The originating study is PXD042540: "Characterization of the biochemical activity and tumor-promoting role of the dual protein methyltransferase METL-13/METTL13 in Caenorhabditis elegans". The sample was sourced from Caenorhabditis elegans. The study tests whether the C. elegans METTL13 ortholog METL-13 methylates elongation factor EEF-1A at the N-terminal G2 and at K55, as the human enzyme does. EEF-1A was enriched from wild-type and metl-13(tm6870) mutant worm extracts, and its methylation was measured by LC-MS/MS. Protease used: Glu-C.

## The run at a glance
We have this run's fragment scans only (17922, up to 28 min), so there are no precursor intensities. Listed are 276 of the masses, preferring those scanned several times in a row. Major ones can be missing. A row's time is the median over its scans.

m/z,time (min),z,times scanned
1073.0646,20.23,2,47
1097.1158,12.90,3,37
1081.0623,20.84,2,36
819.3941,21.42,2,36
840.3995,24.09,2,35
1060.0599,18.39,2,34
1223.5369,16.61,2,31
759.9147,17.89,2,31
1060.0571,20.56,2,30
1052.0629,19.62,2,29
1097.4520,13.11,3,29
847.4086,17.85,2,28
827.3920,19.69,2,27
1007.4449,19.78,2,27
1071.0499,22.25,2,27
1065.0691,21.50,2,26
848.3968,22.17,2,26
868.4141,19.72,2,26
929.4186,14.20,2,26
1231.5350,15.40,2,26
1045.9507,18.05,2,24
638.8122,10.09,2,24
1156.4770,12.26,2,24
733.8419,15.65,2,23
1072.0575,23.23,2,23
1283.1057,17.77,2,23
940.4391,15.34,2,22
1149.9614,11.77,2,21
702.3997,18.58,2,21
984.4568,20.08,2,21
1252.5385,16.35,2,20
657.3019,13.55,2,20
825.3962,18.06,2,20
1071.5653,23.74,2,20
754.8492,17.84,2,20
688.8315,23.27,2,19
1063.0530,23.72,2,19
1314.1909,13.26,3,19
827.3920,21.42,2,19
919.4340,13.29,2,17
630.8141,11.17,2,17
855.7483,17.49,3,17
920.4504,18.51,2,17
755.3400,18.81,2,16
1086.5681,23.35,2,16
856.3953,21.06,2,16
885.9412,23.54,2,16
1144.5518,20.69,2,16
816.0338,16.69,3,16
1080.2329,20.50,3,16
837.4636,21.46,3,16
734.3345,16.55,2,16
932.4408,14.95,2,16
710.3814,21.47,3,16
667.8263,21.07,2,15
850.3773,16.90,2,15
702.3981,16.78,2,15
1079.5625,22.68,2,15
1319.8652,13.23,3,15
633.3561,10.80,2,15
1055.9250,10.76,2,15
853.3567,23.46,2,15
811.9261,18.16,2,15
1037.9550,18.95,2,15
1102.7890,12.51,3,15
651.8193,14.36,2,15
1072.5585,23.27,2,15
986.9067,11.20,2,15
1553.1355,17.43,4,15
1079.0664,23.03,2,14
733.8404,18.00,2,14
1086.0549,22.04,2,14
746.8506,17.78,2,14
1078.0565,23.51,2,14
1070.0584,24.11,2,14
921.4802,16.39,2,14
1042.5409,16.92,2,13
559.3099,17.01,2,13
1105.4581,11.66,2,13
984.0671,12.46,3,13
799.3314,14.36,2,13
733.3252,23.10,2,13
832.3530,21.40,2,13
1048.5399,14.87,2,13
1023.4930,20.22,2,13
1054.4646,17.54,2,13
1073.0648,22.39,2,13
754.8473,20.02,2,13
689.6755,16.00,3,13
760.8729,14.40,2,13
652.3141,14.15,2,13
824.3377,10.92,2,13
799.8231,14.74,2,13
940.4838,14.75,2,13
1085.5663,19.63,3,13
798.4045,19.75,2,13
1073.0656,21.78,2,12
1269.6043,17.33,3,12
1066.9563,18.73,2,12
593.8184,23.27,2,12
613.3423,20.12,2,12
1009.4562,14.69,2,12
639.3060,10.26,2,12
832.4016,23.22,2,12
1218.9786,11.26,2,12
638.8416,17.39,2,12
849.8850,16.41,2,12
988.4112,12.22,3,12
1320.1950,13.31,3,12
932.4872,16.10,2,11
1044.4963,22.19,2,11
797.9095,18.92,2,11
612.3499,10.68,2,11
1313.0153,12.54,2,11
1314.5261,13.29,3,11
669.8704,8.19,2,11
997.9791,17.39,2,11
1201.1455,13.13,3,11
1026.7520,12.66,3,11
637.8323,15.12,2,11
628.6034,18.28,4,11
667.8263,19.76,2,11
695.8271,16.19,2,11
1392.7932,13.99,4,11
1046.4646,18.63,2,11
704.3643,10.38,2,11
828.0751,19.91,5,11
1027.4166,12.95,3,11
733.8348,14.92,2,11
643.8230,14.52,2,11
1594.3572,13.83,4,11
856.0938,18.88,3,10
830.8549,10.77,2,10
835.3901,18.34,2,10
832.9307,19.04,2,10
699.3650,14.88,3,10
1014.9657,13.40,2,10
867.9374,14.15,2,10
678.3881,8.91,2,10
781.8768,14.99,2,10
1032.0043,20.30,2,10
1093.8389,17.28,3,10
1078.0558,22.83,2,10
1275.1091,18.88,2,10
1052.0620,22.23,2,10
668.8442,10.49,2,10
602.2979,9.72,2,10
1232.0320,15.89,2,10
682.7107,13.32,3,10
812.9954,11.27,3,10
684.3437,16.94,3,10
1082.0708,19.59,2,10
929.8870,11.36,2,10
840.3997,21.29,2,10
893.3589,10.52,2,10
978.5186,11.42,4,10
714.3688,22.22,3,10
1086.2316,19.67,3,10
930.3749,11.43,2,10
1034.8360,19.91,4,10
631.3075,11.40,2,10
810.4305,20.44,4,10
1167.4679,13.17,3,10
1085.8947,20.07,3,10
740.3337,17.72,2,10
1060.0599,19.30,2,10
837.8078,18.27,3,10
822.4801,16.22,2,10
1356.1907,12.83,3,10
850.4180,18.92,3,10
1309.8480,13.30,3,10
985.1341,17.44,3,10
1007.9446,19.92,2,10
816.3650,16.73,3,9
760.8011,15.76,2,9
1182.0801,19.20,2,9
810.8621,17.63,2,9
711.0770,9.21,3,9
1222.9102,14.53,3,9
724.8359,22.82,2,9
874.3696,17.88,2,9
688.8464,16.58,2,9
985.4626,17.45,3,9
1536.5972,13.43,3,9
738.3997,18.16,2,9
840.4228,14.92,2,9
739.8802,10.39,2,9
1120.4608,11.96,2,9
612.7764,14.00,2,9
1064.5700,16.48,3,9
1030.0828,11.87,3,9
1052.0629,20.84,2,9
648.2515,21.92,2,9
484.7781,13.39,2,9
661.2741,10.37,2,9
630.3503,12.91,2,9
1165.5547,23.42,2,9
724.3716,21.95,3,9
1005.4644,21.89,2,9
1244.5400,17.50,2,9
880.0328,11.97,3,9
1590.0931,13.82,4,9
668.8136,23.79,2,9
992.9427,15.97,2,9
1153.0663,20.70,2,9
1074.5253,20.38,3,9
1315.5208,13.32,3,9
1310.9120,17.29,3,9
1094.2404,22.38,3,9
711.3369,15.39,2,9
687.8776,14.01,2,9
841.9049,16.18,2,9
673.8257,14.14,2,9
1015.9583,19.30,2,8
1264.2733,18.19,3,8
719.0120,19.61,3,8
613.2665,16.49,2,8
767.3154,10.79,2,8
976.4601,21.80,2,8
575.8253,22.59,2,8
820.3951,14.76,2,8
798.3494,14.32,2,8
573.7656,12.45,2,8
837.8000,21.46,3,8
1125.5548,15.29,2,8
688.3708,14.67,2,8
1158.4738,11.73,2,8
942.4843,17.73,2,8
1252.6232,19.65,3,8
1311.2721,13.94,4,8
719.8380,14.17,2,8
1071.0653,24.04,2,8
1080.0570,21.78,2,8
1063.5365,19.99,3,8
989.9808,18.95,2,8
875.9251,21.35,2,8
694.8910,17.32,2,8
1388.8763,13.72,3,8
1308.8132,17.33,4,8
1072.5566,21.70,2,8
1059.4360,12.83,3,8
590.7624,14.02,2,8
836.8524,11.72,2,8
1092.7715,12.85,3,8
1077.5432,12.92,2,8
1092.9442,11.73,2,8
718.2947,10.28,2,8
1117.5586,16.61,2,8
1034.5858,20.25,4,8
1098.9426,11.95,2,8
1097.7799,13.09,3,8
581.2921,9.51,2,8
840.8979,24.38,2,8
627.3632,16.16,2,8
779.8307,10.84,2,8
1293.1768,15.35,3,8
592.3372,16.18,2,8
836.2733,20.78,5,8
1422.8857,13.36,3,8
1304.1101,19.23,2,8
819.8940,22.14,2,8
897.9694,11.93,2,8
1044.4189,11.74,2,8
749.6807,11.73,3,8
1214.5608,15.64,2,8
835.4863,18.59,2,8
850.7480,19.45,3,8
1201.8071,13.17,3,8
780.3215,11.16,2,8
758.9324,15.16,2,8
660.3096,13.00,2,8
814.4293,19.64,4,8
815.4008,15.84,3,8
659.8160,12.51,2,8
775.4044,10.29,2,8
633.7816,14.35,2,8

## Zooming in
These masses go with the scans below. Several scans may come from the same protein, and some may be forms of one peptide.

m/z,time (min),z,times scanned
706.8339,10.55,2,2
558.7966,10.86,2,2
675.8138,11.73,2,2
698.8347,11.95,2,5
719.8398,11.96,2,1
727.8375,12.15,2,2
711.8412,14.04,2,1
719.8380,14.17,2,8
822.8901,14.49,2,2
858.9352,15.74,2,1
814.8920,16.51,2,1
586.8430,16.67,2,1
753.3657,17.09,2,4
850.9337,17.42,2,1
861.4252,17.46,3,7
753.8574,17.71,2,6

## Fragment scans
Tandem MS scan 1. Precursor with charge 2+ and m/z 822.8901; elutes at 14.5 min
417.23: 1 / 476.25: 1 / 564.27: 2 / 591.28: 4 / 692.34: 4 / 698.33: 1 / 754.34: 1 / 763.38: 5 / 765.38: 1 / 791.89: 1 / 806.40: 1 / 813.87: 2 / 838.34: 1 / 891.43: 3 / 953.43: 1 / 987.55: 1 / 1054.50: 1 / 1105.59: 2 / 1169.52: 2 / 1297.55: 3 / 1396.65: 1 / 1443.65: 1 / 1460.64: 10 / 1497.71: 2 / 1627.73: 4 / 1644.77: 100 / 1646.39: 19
Top hit: LAYQDYQAQM[Oxidation]LRE
Probability correct: 0.99
Next best: none in contention
Protein: RRM domain-containing protein (nono-1, B3GWA1)
Ions assigned: y4 = 564.27; y5 = 692.34; y6 = 763.38; y7 = 891.43; y8 = 1054.50; y9 = 1169.52; y11 = 1460.64; b4 = 476.25; b5 = 591.28; b6 = 754.34; b8 = 953.43; b12 = 1497.71; y11-CH4SO = 1396.65; precursor-H2O^2+ = 813.87; precursor = 1644.77

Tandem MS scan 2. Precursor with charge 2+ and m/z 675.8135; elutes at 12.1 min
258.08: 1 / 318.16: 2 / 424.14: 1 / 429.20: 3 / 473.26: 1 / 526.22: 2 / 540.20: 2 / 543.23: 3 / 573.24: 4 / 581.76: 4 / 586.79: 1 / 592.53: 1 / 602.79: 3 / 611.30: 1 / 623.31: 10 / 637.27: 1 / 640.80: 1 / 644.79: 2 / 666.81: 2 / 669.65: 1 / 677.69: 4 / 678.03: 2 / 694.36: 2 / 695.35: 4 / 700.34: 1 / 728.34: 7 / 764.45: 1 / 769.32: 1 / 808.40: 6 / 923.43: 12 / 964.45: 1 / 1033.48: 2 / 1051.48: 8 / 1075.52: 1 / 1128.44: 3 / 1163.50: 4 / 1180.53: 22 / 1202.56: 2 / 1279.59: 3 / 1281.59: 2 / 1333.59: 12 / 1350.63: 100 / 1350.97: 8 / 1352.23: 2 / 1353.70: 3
Top hit: AVEQDNAPHIQE
Probability correct: 0.99
Next best: none in contention
Protein: Eukaryotic translation initiation factor 3 subunit G (eif-3.G, Q19706)
Ions assigned: y5 = 623.31; y6 = 694.36; y7 = 808.40; y8 = 923.43; y9 = 1051.48; y10 = 1180.53; y11 = 1279.59; b5 = 543.23; b7 = 728.34; b10 = 1075.52; y9-H2O = 1033.48; y10-NH3 = 1163.50; y10-H2O^2+ = 581.76; b5-NH3 = 526.22; precursor-H2O^2+ = 666.81; precursor = 1350.63

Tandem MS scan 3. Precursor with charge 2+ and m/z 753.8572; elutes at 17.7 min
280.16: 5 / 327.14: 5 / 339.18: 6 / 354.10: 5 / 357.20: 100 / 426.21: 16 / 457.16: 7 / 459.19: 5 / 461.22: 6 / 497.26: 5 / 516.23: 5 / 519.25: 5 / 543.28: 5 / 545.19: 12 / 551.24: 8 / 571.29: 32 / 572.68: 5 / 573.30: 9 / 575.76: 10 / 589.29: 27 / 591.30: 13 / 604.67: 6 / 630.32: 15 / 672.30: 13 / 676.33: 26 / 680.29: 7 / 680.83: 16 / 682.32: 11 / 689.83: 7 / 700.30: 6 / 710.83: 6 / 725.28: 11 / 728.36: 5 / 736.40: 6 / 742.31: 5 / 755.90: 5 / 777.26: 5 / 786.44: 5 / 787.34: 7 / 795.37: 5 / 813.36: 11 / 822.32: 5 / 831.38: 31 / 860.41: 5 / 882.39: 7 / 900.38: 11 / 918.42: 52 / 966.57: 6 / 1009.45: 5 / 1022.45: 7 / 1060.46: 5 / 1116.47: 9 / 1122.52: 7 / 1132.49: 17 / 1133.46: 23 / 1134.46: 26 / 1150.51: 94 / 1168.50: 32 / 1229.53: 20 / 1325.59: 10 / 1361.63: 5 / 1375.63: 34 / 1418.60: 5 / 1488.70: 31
Top hit: GAPLSYSSNN[Deamidated]GTPQI
Probability correct: 0.80
Next best: GAPLSYSSN[Deamidated]NGTPQI, probability 0.05; something else, probability 0.15
Protein: RRM domain-containing protein (hrpc-1, Q9TZI2)
Ions assigned (best match): y6 = 630.32; y8 = 831.38; y9 = 918.42; y11 = 1168.50; b6 = 589.29; b7 = 676.33; b12 = 1150.51; b14 = 1375.63; y13-NH3 = 1361.63; b6-H2O = 571.29; b12-H2O = 1132.49; b12-NH3 = 1133.46; b13-H2O = 1229.53; a12 = 1122.52; b12-NH3 iso1 = 1134.46

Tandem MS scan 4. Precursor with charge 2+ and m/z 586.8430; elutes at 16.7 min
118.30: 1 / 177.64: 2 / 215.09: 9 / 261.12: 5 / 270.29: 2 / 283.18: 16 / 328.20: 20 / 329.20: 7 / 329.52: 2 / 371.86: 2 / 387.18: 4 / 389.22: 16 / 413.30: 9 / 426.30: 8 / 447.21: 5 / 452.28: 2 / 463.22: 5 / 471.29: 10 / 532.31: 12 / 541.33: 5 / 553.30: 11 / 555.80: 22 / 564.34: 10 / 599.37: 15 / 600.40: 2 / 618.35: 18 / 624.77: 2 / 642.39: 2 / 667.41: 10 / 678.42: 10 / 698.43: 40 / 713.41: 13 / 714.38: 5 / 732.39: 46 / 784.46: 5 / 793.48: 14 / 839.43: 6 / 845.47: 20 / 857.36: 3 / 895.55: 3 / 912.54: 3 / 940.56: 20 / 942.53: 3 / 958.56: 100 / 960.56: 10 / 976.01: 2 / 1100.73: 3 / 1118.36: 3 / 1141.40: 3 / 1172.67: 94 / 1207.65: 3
Top hit: TILLNSAAKLE
Probability correct: 0.99
Next best: none in contention
Protein: Large ribosomal subunit protein mL37 (mrpl-37, O18199)
Ions assigned: y6 = 618.35; y7 = 732.39; y8 = 845.47; y9 = 958.56; b6 = 642.39; b7 = 713.41; b8 = 784.46; b9 = 912.54; y7-H2O = 714.38; y9-H2O = 940.56

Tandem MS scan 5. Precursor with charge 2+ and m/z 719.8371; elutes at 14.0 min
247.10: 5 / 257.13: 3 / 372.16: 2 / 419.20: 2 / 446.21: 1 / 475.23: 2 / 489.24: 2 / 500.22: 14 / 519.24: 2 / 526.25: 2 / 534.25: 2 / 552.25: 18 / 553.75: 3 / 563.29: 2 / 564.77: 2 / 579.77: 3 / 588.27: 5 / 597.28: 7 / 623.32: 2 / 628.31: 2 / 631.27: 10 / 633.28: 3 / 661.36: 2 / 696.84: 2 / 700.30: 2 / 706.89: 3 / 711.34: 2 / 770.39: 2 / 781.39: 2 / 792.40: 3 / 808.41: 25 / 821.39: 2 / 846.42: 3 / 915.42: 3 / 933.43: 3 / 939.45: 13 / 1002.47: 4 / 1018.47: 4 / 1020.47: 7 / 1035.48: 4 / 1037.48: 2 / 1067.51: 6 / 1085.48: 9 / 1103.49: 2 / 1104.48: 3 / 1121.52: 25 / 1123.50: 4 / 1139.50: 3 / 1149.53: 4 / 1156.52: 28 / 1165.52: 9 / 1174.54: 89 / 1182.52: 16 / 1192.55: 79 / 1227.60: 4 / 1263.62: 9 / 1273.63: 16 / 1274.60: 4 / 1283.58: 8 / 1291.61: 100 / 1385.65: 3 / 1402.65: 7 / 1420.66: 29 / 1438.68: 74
Top hit: [Acetyl]-LTDQMSKSSTAVE
Probability correct: 0.80
Next best: something else, probability 0.20
Protein: Zinc finger CCCH domain-containing protein 15 homolog (F27D4.4, Q93618), if the peptide is right
Ions assigned: y8 = 808.41; y9 = 939.45; y10 = 1067.51; y10^2+ = 534.25; y11 = 1182.52; y12 = 1283.58; b5 = 631.27; b8 = 933.43; b9 = 1020.47; b10 = 1121.52; b11 = 1192.55; b12 = 1291.61; y12-H2O^2+ = 633.28; b6-H2O = 700.30; b8-H2O = 915.42; b9-H2O = 1002.47; b10-H2O = 1103.49; b10-NH3 = 1104.48; b10-H2O^2+ = 552.25; b11-H2O = 1174.54; b11-NH3^2+ = 588.27; b12-H2O = 1273.63; b12-NH3 = 1274.60; a12 = 1263.62; precursor-NH3^2+ = 711.34; precursor = 1438.68; int. QMSK = 475.23

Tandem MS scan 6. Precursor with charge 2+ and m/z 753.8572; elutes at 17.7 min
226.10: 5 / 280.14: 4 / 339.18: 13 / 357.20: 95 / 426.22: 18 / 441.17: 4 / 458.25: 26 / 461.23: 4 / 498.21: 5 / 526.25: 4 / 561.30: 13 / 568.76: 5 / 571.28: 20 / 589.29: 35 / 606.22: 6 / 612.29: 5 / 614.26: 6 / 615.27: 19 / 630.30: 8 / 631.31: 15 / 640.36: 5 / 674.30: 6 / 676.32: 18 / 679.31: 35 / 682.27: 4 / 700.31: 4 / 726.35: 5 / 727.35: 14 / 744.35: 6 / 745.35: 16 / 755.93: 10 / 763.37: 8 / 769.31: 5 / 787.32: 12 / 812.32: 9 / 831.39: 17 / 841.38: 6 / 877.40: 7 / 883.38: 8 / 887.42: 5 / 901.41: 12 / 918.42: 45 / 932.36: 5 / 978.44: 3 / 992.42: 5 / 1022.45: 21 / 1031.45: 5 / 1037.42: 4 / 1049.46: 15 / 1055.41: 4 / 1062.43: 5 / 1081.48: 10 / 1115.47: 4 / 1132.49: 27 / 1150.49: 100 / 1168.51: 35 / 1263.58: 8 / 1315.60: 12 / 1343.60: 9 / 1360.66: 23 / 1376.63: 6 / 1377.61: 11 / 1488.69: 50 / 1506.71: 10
Top hit: GAPLSYSSNN[Deamidated]GTPQI
Probability correct: 0.98
Next best: none in contention
Protein: RRM domain-containing protein (hrpc-1, Q9TZI2)
Ions assigned: y6 = 630.30; y7 = 744.35; y8 = 831.39; y9 = 918.42; y10 = 1081.48; y11 = 1168.51; b6 = 589.29; b7 = 676.32; b8 = 763.37; b9 = 877.40; b10 = 992.42; b11 = 1049.46; b12 = 1150.49; y6-H2O = 612.29; y7-H2O = 726.35; y9-NH3 = 901.41; y12-H2O = 1263.58; y13-H2O = 1360.66; b6-H2O = 571.28; b11-H2O = 1031.45; b12-H2O = 1132.49; a6 = 561.30; precursor-NH3^2+ = 745.35

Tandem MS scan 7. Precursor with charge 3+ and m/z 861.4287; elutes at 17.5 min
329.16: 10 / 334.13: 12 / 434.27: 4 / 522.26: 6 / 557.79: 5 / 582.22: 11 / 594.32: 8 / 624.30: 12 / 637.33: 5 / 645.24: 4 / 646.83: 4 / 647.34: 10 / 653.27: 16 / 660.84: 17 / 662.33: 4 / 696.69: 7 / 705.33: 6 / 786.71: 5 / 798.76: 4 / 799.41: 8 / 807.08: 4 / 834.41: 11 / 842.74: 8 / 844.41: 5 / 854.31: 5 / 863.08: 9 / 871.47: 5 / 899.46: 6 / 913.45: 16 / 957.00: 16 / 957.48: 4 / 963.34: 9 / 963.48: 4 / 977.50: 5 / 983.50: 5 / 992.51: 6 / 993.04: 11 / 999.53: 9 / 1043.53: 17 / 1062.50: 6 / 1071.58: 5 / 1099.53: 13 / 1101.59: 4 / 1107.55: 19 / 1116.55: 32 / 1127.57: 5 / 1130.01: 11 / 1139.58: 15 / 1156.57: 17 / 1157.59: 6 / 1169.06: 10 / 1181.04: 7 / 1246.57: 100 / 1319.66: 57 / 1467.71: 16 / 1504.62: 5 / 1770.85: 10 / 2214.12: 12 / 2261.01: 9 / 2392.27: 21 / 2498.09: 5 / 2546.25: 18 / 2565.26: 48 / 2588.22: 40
Top hit: unidentified

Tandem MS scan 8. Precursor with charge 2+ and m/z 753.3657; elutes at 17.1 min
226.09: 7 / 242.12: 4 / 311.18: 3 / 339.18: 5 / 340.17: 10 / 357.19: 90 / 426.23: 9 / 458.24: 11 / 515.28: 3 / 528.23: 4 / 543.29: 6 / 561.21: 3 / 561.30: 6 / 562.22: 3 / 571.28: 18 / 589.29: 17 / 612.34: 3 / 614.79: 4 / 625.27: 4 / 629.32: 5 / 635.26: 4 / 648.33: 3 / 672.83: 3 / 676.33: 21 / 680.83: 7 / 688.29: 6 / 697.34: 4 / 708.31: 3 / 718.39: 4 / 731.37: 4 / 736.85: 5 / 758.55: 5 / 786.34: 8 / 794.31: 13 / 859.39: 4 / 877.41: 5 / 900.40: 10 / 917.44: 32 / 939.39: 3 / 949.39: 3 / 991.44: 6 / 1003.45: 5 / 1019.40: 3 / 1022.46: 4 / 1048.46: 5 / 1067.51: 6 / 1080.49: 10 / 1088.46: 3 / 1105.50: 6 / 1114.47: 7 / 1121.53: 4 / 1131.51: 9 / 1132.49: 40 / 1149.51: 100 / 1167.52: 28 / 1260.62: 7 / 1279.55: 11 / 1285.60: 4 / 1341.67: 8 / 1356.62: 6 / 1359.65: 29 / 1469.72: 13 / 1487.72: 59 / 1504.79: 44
Relative to scan 6, the neutral mass is about 0.98 Da lighter. The peaks in common include that scan's b6, b7 and b9. Shifted by that mass: that scan's b10 to 991.44, b11 to 1048.46, b12 to 1149.51, y6 to 629.32, y9 to 917.44.
Top hit: GAPLSYSSNNGTPQI
Probability correct: 0.99
Next best: none in contention
Protein: RRM domain-containing protein (hrpc-1, Q9TZI2)
Ions assigned: y5 = 515.28; y6 = 629.32; y9 = 917.44; y10 = 1080.49; y11 = 1167.52; b5 = 426.23; b6 = 589.29; b7 = 676.33; b9 = 877.41; b10 = 991.44; b11 = 1048.46; b12 = 1149.51; y9-NH3 = 900.40; y13-H2O = 1359.65; b6-H2O = 571.28; b9-H2O = 859.39; b12-H2O = 1131.51; b12-NH3 = 1132.49; b14-H2O = 1356.62; a6 = 561.30; a7 = 648.33

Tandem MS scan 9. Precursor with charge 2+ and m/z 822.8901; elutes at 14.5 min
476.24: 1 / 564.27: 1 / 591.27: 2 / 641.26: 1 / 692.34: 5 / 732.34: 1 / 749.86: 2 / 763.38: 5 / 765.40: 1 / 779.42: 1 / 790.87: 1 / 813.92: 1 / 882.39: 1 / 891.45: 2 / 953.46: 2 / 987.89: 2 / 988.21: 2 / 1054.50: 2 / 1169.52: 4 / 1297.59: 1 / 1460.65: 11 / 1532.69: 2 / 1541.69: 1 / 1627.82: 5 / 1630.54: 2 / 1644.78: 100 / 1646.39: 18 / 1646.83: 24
Same precursor as scan 1 and at about the same time. The peaks in common include that scan's b5, y4, y5, y6, y7, y8, y9 and y11.
Top hit: LAYQDYQAQM[Oxidation]LRE
Probability correct: 0.99
Next best: none in contention
Protein: RRM domain-containing protein (nono-1, B3GWA1)
Ions assigned: y4 = 564.27; y5 = 692.34; y6 = 763.38; y7 = 891.45; y8 = 1054.50; y9 = 1169.52; y10 = 1297.59; y11 = 1460.65; b5 = 591.27; b7 = 882.39

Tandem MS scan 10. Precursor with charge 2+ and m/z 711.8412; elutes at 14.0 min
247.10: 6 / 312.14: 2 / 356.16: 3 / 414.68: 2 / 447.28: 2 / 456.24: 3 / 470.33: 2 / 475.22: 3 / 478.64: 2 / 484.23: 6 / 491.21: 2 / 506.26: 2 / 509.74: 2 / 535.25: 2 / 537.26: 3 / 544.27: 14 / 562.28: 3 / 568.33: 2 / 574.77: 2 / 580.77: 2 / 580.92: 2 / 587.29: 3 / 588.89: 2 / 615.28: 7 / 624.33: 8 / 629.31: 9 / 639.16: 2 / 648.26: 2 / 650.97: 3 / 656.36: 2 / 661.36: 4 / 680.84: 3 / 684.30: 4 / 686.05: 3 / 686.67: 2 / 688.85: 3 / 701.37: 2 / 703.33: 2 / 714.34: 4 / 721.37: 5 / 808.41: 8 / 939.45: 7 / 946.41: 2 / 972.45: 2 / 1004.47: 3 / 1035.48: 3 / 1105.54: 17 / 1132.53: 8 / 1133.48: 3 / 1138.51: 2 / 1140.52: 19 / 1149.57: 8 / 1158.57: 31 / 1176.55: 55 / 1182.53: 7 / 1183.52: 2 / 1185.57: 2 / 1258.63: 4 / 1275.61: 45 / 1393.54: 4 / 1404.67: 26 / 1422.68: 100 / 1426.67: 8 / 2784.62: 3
Top hit: [Delta:H(2)C(2)]-LTDQMSKSSTAVE
Probability correct: 0.85
Next best: something else, probability 0.15
Protein: Zinc finger CCCH domain-containing protein 15 homolog (F27D4.4, Q93618)
Ions assigned: y7 = 721.37; y8 = 808.41; y9 = 939.45; y11 = 1182.53; b4 = 484.23; b5 = 615.28; b9 = 1004.47; b10 = 1105.54; b11 = 1176.55; b12 = 1275.61; b6-H2O = 684.30; b10-H2O^2+ = 544.27; b12-H2O^2+ = 629.31; a4 = 456.24; a5 = 587.29; precursor-NH3^2+ = 703.33; precursor = 1422.68

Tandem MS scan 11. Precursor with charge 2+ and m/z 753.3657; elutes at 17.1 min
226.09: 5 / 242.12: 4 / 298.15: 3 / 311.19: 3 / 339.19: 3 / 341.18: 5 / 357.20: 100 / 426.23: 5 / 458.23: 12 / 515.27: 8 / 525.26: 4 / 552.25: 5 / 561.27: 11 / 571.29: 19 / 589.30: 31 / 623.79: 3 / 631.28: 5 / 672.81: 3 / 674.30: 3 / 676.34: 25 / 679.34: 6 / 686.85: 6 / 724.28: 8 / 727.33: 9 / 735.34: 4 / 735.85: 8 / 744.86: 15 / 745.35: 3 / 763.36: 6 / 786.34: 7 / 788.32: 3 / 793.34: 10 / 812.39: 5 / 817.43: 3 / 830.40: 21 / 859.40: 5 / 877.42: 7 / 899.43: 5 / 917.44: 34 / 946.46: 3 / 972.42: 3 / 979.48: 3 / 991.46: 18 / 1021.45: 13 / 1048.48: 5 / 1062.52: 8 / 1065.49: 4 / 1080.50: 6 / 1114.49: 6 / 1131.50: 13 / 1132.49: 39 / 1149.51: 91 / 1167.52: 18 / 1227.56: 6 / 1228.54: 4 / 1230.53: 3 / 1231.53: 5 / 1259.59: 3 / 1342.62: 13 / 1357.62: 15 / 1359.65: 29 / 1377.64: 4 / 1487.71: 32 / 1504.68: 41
Same precursor as scan 8 and at about the same time. The peaks in common include scan 8's b7, b9, b10, b11, b12, y9, y10 and y11.
Top hit: GAPLSYSSNNGTPQI
Probability correct: 0.99
Next best: none in contention
Protein: RRM domain-containing protein (hrpc-1, Q9TZI2)
Ions assigned: y8 = 830.40; y9 = 917.44; y10 = 1080.50; y11 = 1167.52; y13 = 1377.64; b5 = 426.23; b6 = 589.30; b7 = 676.34; b8 = 763.36; b9 = 877.42; b10 = 991.46; b11 = 1048.48; b12 = 1149.51; y8-H2O = 812.39; y9-H2O = 899.43; y13-H2O = 1359.65; b6-H2O = 571.29; b8-H2O = 745.35; b9-H2O = 859.40; b12-H2O = 1131.50; b12-NH3 = 1132.49; b13-H2O = 1228.54; b14-NH3 = 1357.62; precursor-NH3^2+ = 744.86

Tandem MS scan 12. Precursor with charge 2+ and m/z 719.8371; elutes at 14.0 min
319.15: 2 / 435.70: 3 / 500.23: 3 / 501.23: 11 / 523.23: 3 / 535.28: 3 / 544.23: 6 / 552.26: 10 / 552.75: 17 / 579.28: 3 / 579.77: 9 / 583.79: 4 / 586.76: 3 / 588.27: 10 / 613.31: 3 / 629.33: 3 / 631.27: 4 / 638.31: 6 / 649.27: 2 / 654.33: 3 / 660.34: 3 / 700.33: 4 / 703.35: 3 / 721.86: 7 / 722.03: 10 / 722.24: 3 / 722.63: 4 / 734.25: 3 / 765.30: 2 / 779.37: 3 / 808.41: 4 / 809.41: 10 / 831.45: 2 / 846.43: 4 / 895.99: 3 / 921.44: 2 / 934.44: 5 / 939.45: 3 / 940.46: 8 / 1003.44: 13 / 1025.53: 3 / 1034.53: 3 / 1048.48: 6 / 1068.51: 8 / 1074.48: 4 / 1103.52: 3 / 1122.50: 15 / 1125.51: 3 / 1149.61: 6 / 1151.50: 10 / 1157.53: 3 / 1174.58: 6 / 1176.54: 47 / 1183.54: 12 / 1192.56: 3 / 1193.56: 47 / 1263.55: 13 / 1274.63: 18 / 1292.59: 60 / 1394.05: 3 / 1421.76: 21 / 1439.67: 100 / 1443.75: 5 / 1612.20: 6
Top hit: unknown

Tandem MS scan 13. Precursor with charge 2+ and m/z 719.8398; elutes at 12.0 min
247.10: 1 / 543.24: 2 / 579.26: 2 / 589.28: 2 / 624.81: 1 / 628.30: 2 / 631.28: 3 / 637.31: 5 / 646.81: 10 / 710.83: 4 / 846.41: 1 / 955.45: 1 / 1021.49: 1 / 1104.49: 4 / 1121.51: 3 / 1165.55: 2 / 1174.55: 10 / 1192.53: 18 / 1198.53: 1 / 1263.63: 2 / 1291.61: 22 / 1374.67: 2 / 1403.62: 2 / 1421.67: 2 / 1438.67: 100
Against scan 10, the neutral mass is about 16.00 Da heavier. Moved by the same mass: scan 10's b5 to 631.28, b10 to 1121.51, b11 to 1192.53, b12 to 1291.61, y9 to 955.45.
Top hit: [Delta:H(2)C(2)]-LTDQM[Oxidation]SKSSTAVE
Probability correct: 0.80
Next best: something else, probability 0.20
Protein: Zinc finger CCCH domain-containing protein 15 homolog (F27D4.4, Q93618), if the peptide is right
Ions assigned: y9 = 955.45; y11 = 1198.53; b5 = 631.28; b7 = 846.41; b10 = 1121.51; b11 = 1192.53; b12 = 1291.61; b10-NH3 = 1104.49; b11-H2O = 1174.55; b12-H2O^2+ = 637.31; precursor-H2O^2+ = 710.83; precursor = 1438.67

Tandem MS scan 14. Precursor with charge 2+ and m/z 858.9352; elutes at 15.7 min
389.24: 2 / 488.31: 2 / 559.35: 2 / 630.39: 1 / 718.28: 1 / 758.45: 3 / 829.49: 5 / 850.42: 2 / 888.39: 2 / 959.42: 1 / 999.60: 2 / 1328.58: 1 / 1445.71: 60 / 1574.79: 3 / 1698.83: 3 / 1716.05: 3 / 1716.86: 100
Top hit: AAEPM[Oxidation]SDGIAQAAVLTR
Probability correct: 0.90
Next best: none in contention
Protein: Large ribosomal subunit protein mL37 (mrpl-37, O18199)
Ions assigned: y4 = 488.31; y5 = 559.35; y6 = 630.39; y7 = 758.45; y8 = 829.49; y10 = 999.60; y15 = 1574.79; b7 = 718.28; b9 = 888.39; b10 = 959.42; precursor-NH3^2+ = 850.42; precursor = 1716.86

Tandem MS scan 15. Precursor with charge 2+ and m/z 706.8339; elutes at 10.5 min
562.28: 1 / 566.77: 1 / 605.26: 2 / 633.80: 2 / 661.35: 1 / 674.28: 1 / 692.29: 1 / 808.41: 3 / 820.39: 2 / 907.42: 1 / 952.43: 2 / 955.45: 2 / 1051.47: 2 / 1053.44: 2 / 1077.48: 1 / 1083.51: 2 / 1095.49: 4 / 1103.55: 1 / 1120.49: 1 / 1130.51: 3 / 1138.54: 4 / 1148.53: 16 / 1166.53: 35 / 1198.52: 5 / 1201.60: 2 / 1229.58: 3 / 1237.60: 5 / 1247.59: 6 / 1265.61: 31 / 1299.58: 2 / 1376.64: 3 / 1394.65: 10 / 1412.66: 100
Compared with scan 10, this peptide measures about 10.01 Da lighter. Shared peaks include scan 10's y8. Shifted by that mass: that scan's b5 to 605.26, b11 to 1166.53, b12 to 1265.61.
Top hit: LTDQM[Oxidation]SKSSTAVE
Probability correct: 0.99
Next best: none in contention
Protein: Zinc finger CCCH domain-containing protein 15 homolog (F27D4.4, Q93618)
Ions assigned: y8 = 808.41; y9 = 955.45; y10 = 1083.51; y11 = 1198.52; y12 = 1299.58; b5 = 605.26; b6 = 692.29; b7 = 820.39; b8 = 907.42; b10 = 1095.49; b11 = 1166.53; b12 = 1265.61; b6-H2O = 674.28; b10-H2O = 1077.48; b11-H2O = 1148.53; b12-H2O = 1247.59; a11 = 1138.54; a12 = 1237.60; precursor = 1412.66

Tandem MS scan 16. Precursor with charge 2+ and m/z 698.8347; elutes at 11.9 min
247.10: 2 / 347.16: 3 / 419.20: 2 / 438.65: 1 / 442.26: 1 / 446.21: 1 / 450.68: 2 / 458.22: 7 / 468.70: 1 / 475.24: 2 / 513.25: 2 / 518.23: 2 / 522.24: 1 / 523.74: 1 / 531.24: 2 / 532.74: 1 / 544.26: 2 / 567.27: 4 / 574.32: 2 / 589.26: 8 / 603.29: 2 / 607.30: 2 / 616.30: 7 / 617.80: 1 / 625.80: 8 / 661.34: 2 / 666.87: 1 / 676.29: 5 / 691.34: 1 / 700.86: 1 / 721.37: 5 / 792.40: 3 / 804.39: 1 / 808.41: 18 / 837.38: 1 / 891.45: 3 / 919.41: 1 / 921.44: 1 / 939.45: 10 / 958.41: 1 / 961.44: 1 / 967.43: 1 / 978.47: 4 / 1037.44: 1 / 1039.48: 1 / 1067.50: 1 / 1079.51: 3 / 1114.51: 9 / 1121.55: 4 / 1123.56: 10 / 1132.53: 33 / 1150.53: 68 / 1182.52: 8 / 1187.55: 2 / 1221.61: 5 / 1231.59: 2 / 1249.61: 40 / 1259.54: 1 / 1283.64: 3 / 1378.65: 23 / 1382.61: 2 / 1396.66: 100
Compared with scan 15, the neutral mass is about 16.00 Da lighter. Recurring here: that scan's y8. Moved by the same mass: scan 15's b5 to 589.26, b6 to 676.29, b7 to 804.39, b10 to 1079.51, b11 to 1150.53.
Top hit: LTDQMSKSSTAVE
Probability correct: 0.99
Next best: none in contention
Protein: Zinc finger CCCH domain-containing protein 15 homolog (F27D4.4, Q93618)
Ions assigned: y7 = 721.37; y8 = 808.41; y9 = 939.45; y10 = 1067.50; y11 = 1182.52; b4 = 458.22; b5 = 589.26; b6 = 676.29; b7 = 804.39; b8^2+ = 446.21; b9 = 978.47; b10 = 1079.51; b11 = 1150.53; b12 = 1249.61; y9-H2O = 921.44; b9-NH3 = 961.44; b10-H2O^2+ = 531.24; b11-H2O = 1132.53; b11-NH3^2+ = 567.27; b12-H2O = 1231.59; b12-H2O^2+ = 616.30; a12 = 1221.61; precursor = 1396.66

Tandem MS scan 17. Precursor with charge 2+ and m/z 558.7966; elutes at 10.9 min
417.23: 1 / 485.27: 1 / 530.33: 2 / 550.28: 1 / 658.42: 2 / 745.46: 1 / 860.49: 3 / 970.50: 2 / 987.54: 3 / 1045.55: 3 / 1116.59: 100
Top hit: AGQDSKILRE
Probability correct: 0.90
Next best: none in contention
Protein: WD_REPEATS_REGION domain-containing protein (CELE_F46C5.9, G5EFD7)
Ions assigned: y4 = 530.33; y5 = 658.42; y6 = 745.46; y7 = 860.49; y9 = 1045.55; b9^2+ = 485.27; precursor-NH3^2+ = 550.28; precursor = 1116.59

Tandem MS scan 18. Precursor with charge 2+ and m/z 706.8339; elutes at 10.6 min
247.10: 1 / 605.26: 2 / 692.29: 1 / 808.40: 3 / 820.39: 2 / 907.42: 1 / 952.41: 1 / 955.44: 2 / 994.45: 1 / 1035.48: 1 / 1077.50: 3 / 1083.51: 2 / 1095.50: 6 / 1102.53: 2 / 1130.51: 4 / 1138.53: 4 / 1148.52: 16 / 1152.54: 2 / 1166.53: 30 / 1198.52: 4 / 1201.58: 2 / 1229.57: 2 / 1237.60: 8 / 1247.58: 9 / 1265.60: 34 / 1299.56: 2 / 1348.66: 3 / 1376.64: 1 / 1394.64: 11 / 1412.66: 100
The same precursor as scan 15 and at about the same time. Recurring here: scan 15's b10, b11, b12, y8, y9, y10, y11 and y12.
Top hit: LTDQM[Oxidation]SKSSTAVE
Probability correct: 0.99
Next best: none in contention
Protein: Zinc finger CCCH domain-containing protein 15 homolog (F27D4.4, Q93618)
Ions assigned: y8 = 808.40; y9 = 955.44; y10 = 1083.51; y11 = 1198.52; y12 = 1299.56; b5 = 605.26; b6 = 692.29; b7 = 820.39; b8 = 907.42; b9 = 994.45; b10 = 1095.50; b11 = 1166.53; b12 = 1265.60; b10-H2O = 1077.50; b11-CH4SO = 1102.53; b11-H2O = 1148.52; b12-H2O = 1247.58; a12 = 1237.60; precursor = 1412.66

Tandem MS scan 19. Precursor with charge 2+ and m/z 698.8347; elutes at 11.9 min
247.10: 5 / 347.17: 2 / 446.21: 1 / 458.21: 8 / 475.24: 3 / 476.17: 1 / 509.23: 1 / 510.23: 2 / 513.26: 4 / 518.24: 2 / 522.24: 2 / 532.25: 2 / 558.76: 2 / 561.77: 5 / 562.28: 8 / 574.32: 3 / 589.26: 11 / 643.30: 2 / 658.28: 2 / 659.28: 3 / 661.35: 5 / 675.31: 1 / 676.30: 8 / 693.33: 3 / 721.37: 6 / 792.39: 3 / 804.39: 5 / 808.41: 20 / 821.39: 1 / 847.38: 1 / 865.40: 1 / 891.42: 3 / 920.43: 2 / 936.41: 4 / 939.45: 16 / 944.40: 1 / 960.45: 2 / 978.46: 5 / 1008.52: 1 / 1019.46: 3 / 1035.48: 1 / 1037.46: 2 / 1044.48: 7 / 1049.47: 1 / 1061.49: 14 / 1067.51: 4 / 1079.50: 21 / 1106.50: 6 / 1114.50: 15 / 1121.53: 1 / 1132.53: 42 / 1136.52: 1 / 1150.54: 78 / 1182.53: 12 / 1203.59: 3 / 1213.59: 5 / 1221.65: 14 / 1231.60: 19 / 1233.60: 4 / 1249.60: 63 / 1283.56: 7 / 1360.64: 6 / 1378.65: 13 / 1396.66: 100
The same precursor as scan 16 and at about the same time. The peaks in common include scan 16's b10, b11, b12, y7, y8, y9, y10 and y11.
Top hit: LTDQMSKSSTAVE
Probability correct: 0.99
Next best: none in contention
Protein: Zinc finger CCCH domain-containing protein 15 homolog (F27D4.4, Q93618)
Ions assigned: y7 = 721.37; y8 = 808.41; y9 = 939.45; y10 = 1067.51; y11 = 1182.53; y12 = 1283.56; b5 = 589.26; b6 = 676.30; b7 = 804.39; b8 = 891.42; b8^2+ = 446.21; b9 = 978.46; b10 = 1079.50; b11 = 1150.54; b12 = 1249.60; b6-H2O = 658.28; b6-NH3 = 659.28; b9-H2O = 960.45; b10-H2O = 1061.49; b11-H2O = 1132.53; b12-H2O = 1231.60; precursor = 1396.66

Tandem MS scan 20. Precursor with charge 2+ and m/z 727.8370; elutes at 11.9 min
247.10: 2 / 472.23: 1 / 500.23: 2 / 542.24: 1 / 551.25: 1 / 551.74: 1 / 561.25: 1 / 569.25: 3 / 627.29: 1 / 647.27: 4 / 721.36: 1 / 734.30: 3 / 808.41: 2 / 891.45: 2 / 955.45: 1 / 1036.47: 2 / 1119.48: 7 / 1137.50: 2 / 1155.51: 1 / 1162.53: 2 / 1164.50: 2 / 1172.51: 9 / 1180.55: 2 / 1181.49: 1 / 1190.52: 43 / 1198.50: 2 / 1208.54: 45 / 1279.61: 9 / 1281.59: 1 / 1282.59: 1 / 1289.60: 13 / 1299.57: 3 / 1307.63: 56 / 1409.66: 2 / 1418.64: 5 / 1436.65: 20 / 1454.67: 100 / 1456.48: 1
Relative to scan 15, the neutral mass is about 42.01 Da heavier. Shared peaks include that scan's y8, y9, y11 and y12. Moved by the same mass: scan 15's b5 to 647.27, b6 to 734.30, b10 to 1137.50, b11 to 1208.54, b12 to 1307.63.
Top hit: [Acetyl]-LTDQM[Oxidation]SKSSTAVE
Probability correct: 0.85
Next best: something else, probability 0.15
Protein: Zinc finger CCCH domain-containing protein 15 homolog (F27D4.4, Q93618)
Ions assigned: y7 = 721.36; y8 = 808.41; y9 = 955.45; y10^2+ = 542.24; y11 = 1198.50; y12 = 1299.57; b4 = 500.23; b5 = 647.27; b6 = 734.30; b9 = 1036.47; b10 = 1137.50; b10^2+ = 569.25; b11 = 1208.54; b12 = 1307.63; y11-NH3 = 1181.49; b10-H2O = 1119.48; b11-H2O = 1190.52; b12-H2O = 1289.60; a12 = 1279.61; precursor = 1454.67

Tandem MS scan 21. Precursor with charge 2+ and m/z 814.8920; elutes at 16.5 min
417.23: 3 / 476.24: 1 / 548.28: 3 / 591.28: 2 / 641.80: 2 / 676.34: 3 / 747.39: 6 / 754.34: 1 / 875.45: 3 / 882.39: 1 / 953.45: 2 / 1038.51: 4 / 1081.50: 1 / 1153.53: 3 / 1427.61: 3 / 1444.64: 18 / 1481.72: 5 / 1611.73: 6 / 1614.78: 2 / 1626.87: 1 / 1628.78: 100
Against scan 1, the neutral mass is about 16.00 Da lighter. Recurring here: that scan's b5 and b6. Moved by the same mass: scan 1's b12 to 1481.72, y4 to 548.28, y5 to 676.34, y6 to 747.39, y7 to 875.45.
Top hit: LAYQDYQAQMLRE
Probability correct: 0.99
Next best: none in contention
Protein: RRM domain-containing protein (nono-1, B3GWA1)
Ions assigned: y4 = 548.28; y5 = 676.34; y6 = 747.39; y7 = 875.45; y8 = 1038.51; y9 = 1153.53; y11 = 1444.64; b5 = 591.28; b6 = 754.34; b7 = 882.39; b8 = 953.45; b9 = 1081.50; b12 = 1481.72; y11-NH3 = 1427.61; precursor = 1628.78

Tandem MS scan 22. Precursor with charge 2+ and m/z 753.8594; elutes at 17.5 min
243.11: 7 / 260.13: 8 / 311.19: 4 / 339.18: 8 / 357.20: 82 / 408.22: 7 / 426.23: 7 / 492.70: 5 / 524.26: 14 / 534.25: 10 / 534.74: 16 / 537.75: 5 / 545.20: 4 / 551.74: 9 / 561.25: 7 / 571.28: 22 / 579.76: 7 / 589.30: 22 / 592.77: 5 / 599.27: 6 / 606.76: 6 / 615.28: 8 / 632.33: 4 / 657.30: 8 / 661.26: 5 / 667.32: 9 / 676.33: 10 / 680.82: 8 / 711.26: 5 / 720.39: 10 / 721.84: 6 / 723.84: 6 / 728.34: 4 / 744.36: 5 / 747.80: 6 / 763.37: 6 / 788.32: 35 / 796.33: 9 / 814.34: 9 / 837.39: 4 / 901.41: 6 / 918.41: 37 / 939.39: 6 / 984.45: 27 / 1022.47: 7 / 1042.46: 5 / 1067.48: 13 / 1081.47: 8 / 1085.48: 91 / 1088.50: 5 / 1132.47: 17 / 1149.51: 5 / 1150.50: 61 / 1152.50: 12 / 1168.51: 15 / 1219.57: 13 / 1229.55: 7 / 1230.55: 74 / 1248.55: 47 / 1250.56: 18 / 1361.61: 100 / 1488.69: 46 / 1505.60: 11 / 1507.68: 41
Same precursor as scan 6 and at about the same time. Shared peaks include scan 6's b6, b7, b8, b12, y7, y9, y10 and y11.
Top hit: GAPLSYSSNN[Deamidated]GTPQI
Probability correct: 0.75
Next best: GAPLSYSSN[Deamidated]NGTPQI, probability 0.10
Protein: RRM domain-containing protein (hrpc-1, Q9TZI2)
Ions assigned (best match): y7 = 744.36; y9 = 918.41; y10 = 1081.47; y11 = 1168.51; b5 = 426.23; b6 = 589.30; b7 = 676.33; b8 = 763.37; b12 = 1150.50; y13-NH3 = 1361.61; b5-H2O = 408.22; b6-H2O = 571.28; b12-H2O = 1132.47; b13-H2O = 1229.55

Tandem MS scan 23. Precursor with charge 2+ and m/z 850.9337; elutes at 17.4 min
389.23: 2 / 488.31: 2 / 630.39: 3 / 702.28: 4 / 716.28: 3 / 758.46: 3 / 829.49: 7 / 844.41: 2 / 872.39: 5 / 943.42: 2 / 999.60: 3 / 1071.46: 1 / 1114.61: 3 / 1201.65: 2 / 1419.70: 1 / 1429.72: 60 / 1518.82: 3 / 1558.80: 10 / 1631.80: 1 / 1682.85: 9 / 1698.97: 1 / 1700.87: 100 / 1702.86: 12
Against scan 14, the neutral mass is about 16.00 Da lighter. Recurring here: scan 14's y6, y7, y8 and y10. Shifted by that mass: scan 14's b7 to 702.28, b9 to 872.39, b10 to 943.42, y15 to 1558.80.
Top hit: AAEPMSDGIAQAAVLTR
Probability correct: 0.90
Next best: none in contention
Protein: Large ribosomal subunit protein mL37 (mrpl-37, O18199)
Ions assigned: y6 = 630.39; y7 = 758.46; y8 = 829.49; y10 = 999.60; y11 = 1114.61; y12 = 1201.65; y15 = 1558.80; b7 = 702.28; b9 = 872.39; b10 = 943.42; b11 = 1071.46; precursor = 1700.87

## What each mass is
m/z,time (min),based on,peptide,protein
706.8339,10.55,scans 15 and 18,LTDQM[Oxidation]SKSSTAVE,F27D4.4
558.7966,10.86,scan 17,AGQDSKILRE,WD_REPEATS_REGION domain-containing protein (G5EFD7)
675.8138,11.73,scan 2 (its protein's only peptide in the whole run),AVEQDNAPHIQE,eif-3.G (rests on one peptide)
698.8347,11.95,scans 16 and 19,LTDQMSKSSTAVE,F27D4.4
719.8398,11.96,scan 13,[Delta:H(2)C(2)]-LTDQM[Oxidation]SKSSTAVE (uncertain),"F27D4.4, if the peptide is right"
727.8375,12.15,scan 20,[Acetyl]-LTDQM[Oxidation]SKSSTAVE,F27D4.4
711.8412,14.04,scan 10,[Delta:H(2)C(2)]-LTDQMSKSSTAVE,F27D4.4
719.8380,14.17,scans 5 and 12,[Acetyl]-LTDQMSKSSTAVE (uncertain),"F27D4.4, if the peptide is right"
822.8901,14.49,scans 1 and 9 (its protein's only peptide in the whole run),LAYQDYQAQM[Oxidation]LRE,nono-1 (rests on one peptide)
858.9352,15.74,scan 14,AAEPM[Oxidation]SDGIAQAAVLTR,mrpl-37
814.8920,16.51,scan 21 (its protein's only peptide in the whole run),LAYQDYQAQMLRE,nono-1 (rests on one peptide)
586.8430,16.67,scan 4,TILLNSAAKLE,mrpl-37
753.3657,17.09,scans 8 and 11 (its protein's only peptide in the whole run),GAPLSYSSNNGTPQI,hrpc-1 (rests on one peptide)
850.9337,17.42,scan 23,AAEPMSDGIAQAAVLTR,mrpl-37
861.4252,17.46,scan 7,unknown,-
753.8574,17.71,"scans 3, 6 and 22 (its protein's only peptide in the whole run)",GAPLSYSSNN[Deamidated]GTPQI,hrpc-1 (rests on one peptide)

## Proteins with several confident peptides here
- Scans 4, 14 and 23: 2 peptides of Large ribosomal subunit protein mL37 (mrpl-37, O18199). These scans cover residues 98-114 and 125-135 of its 432 residues.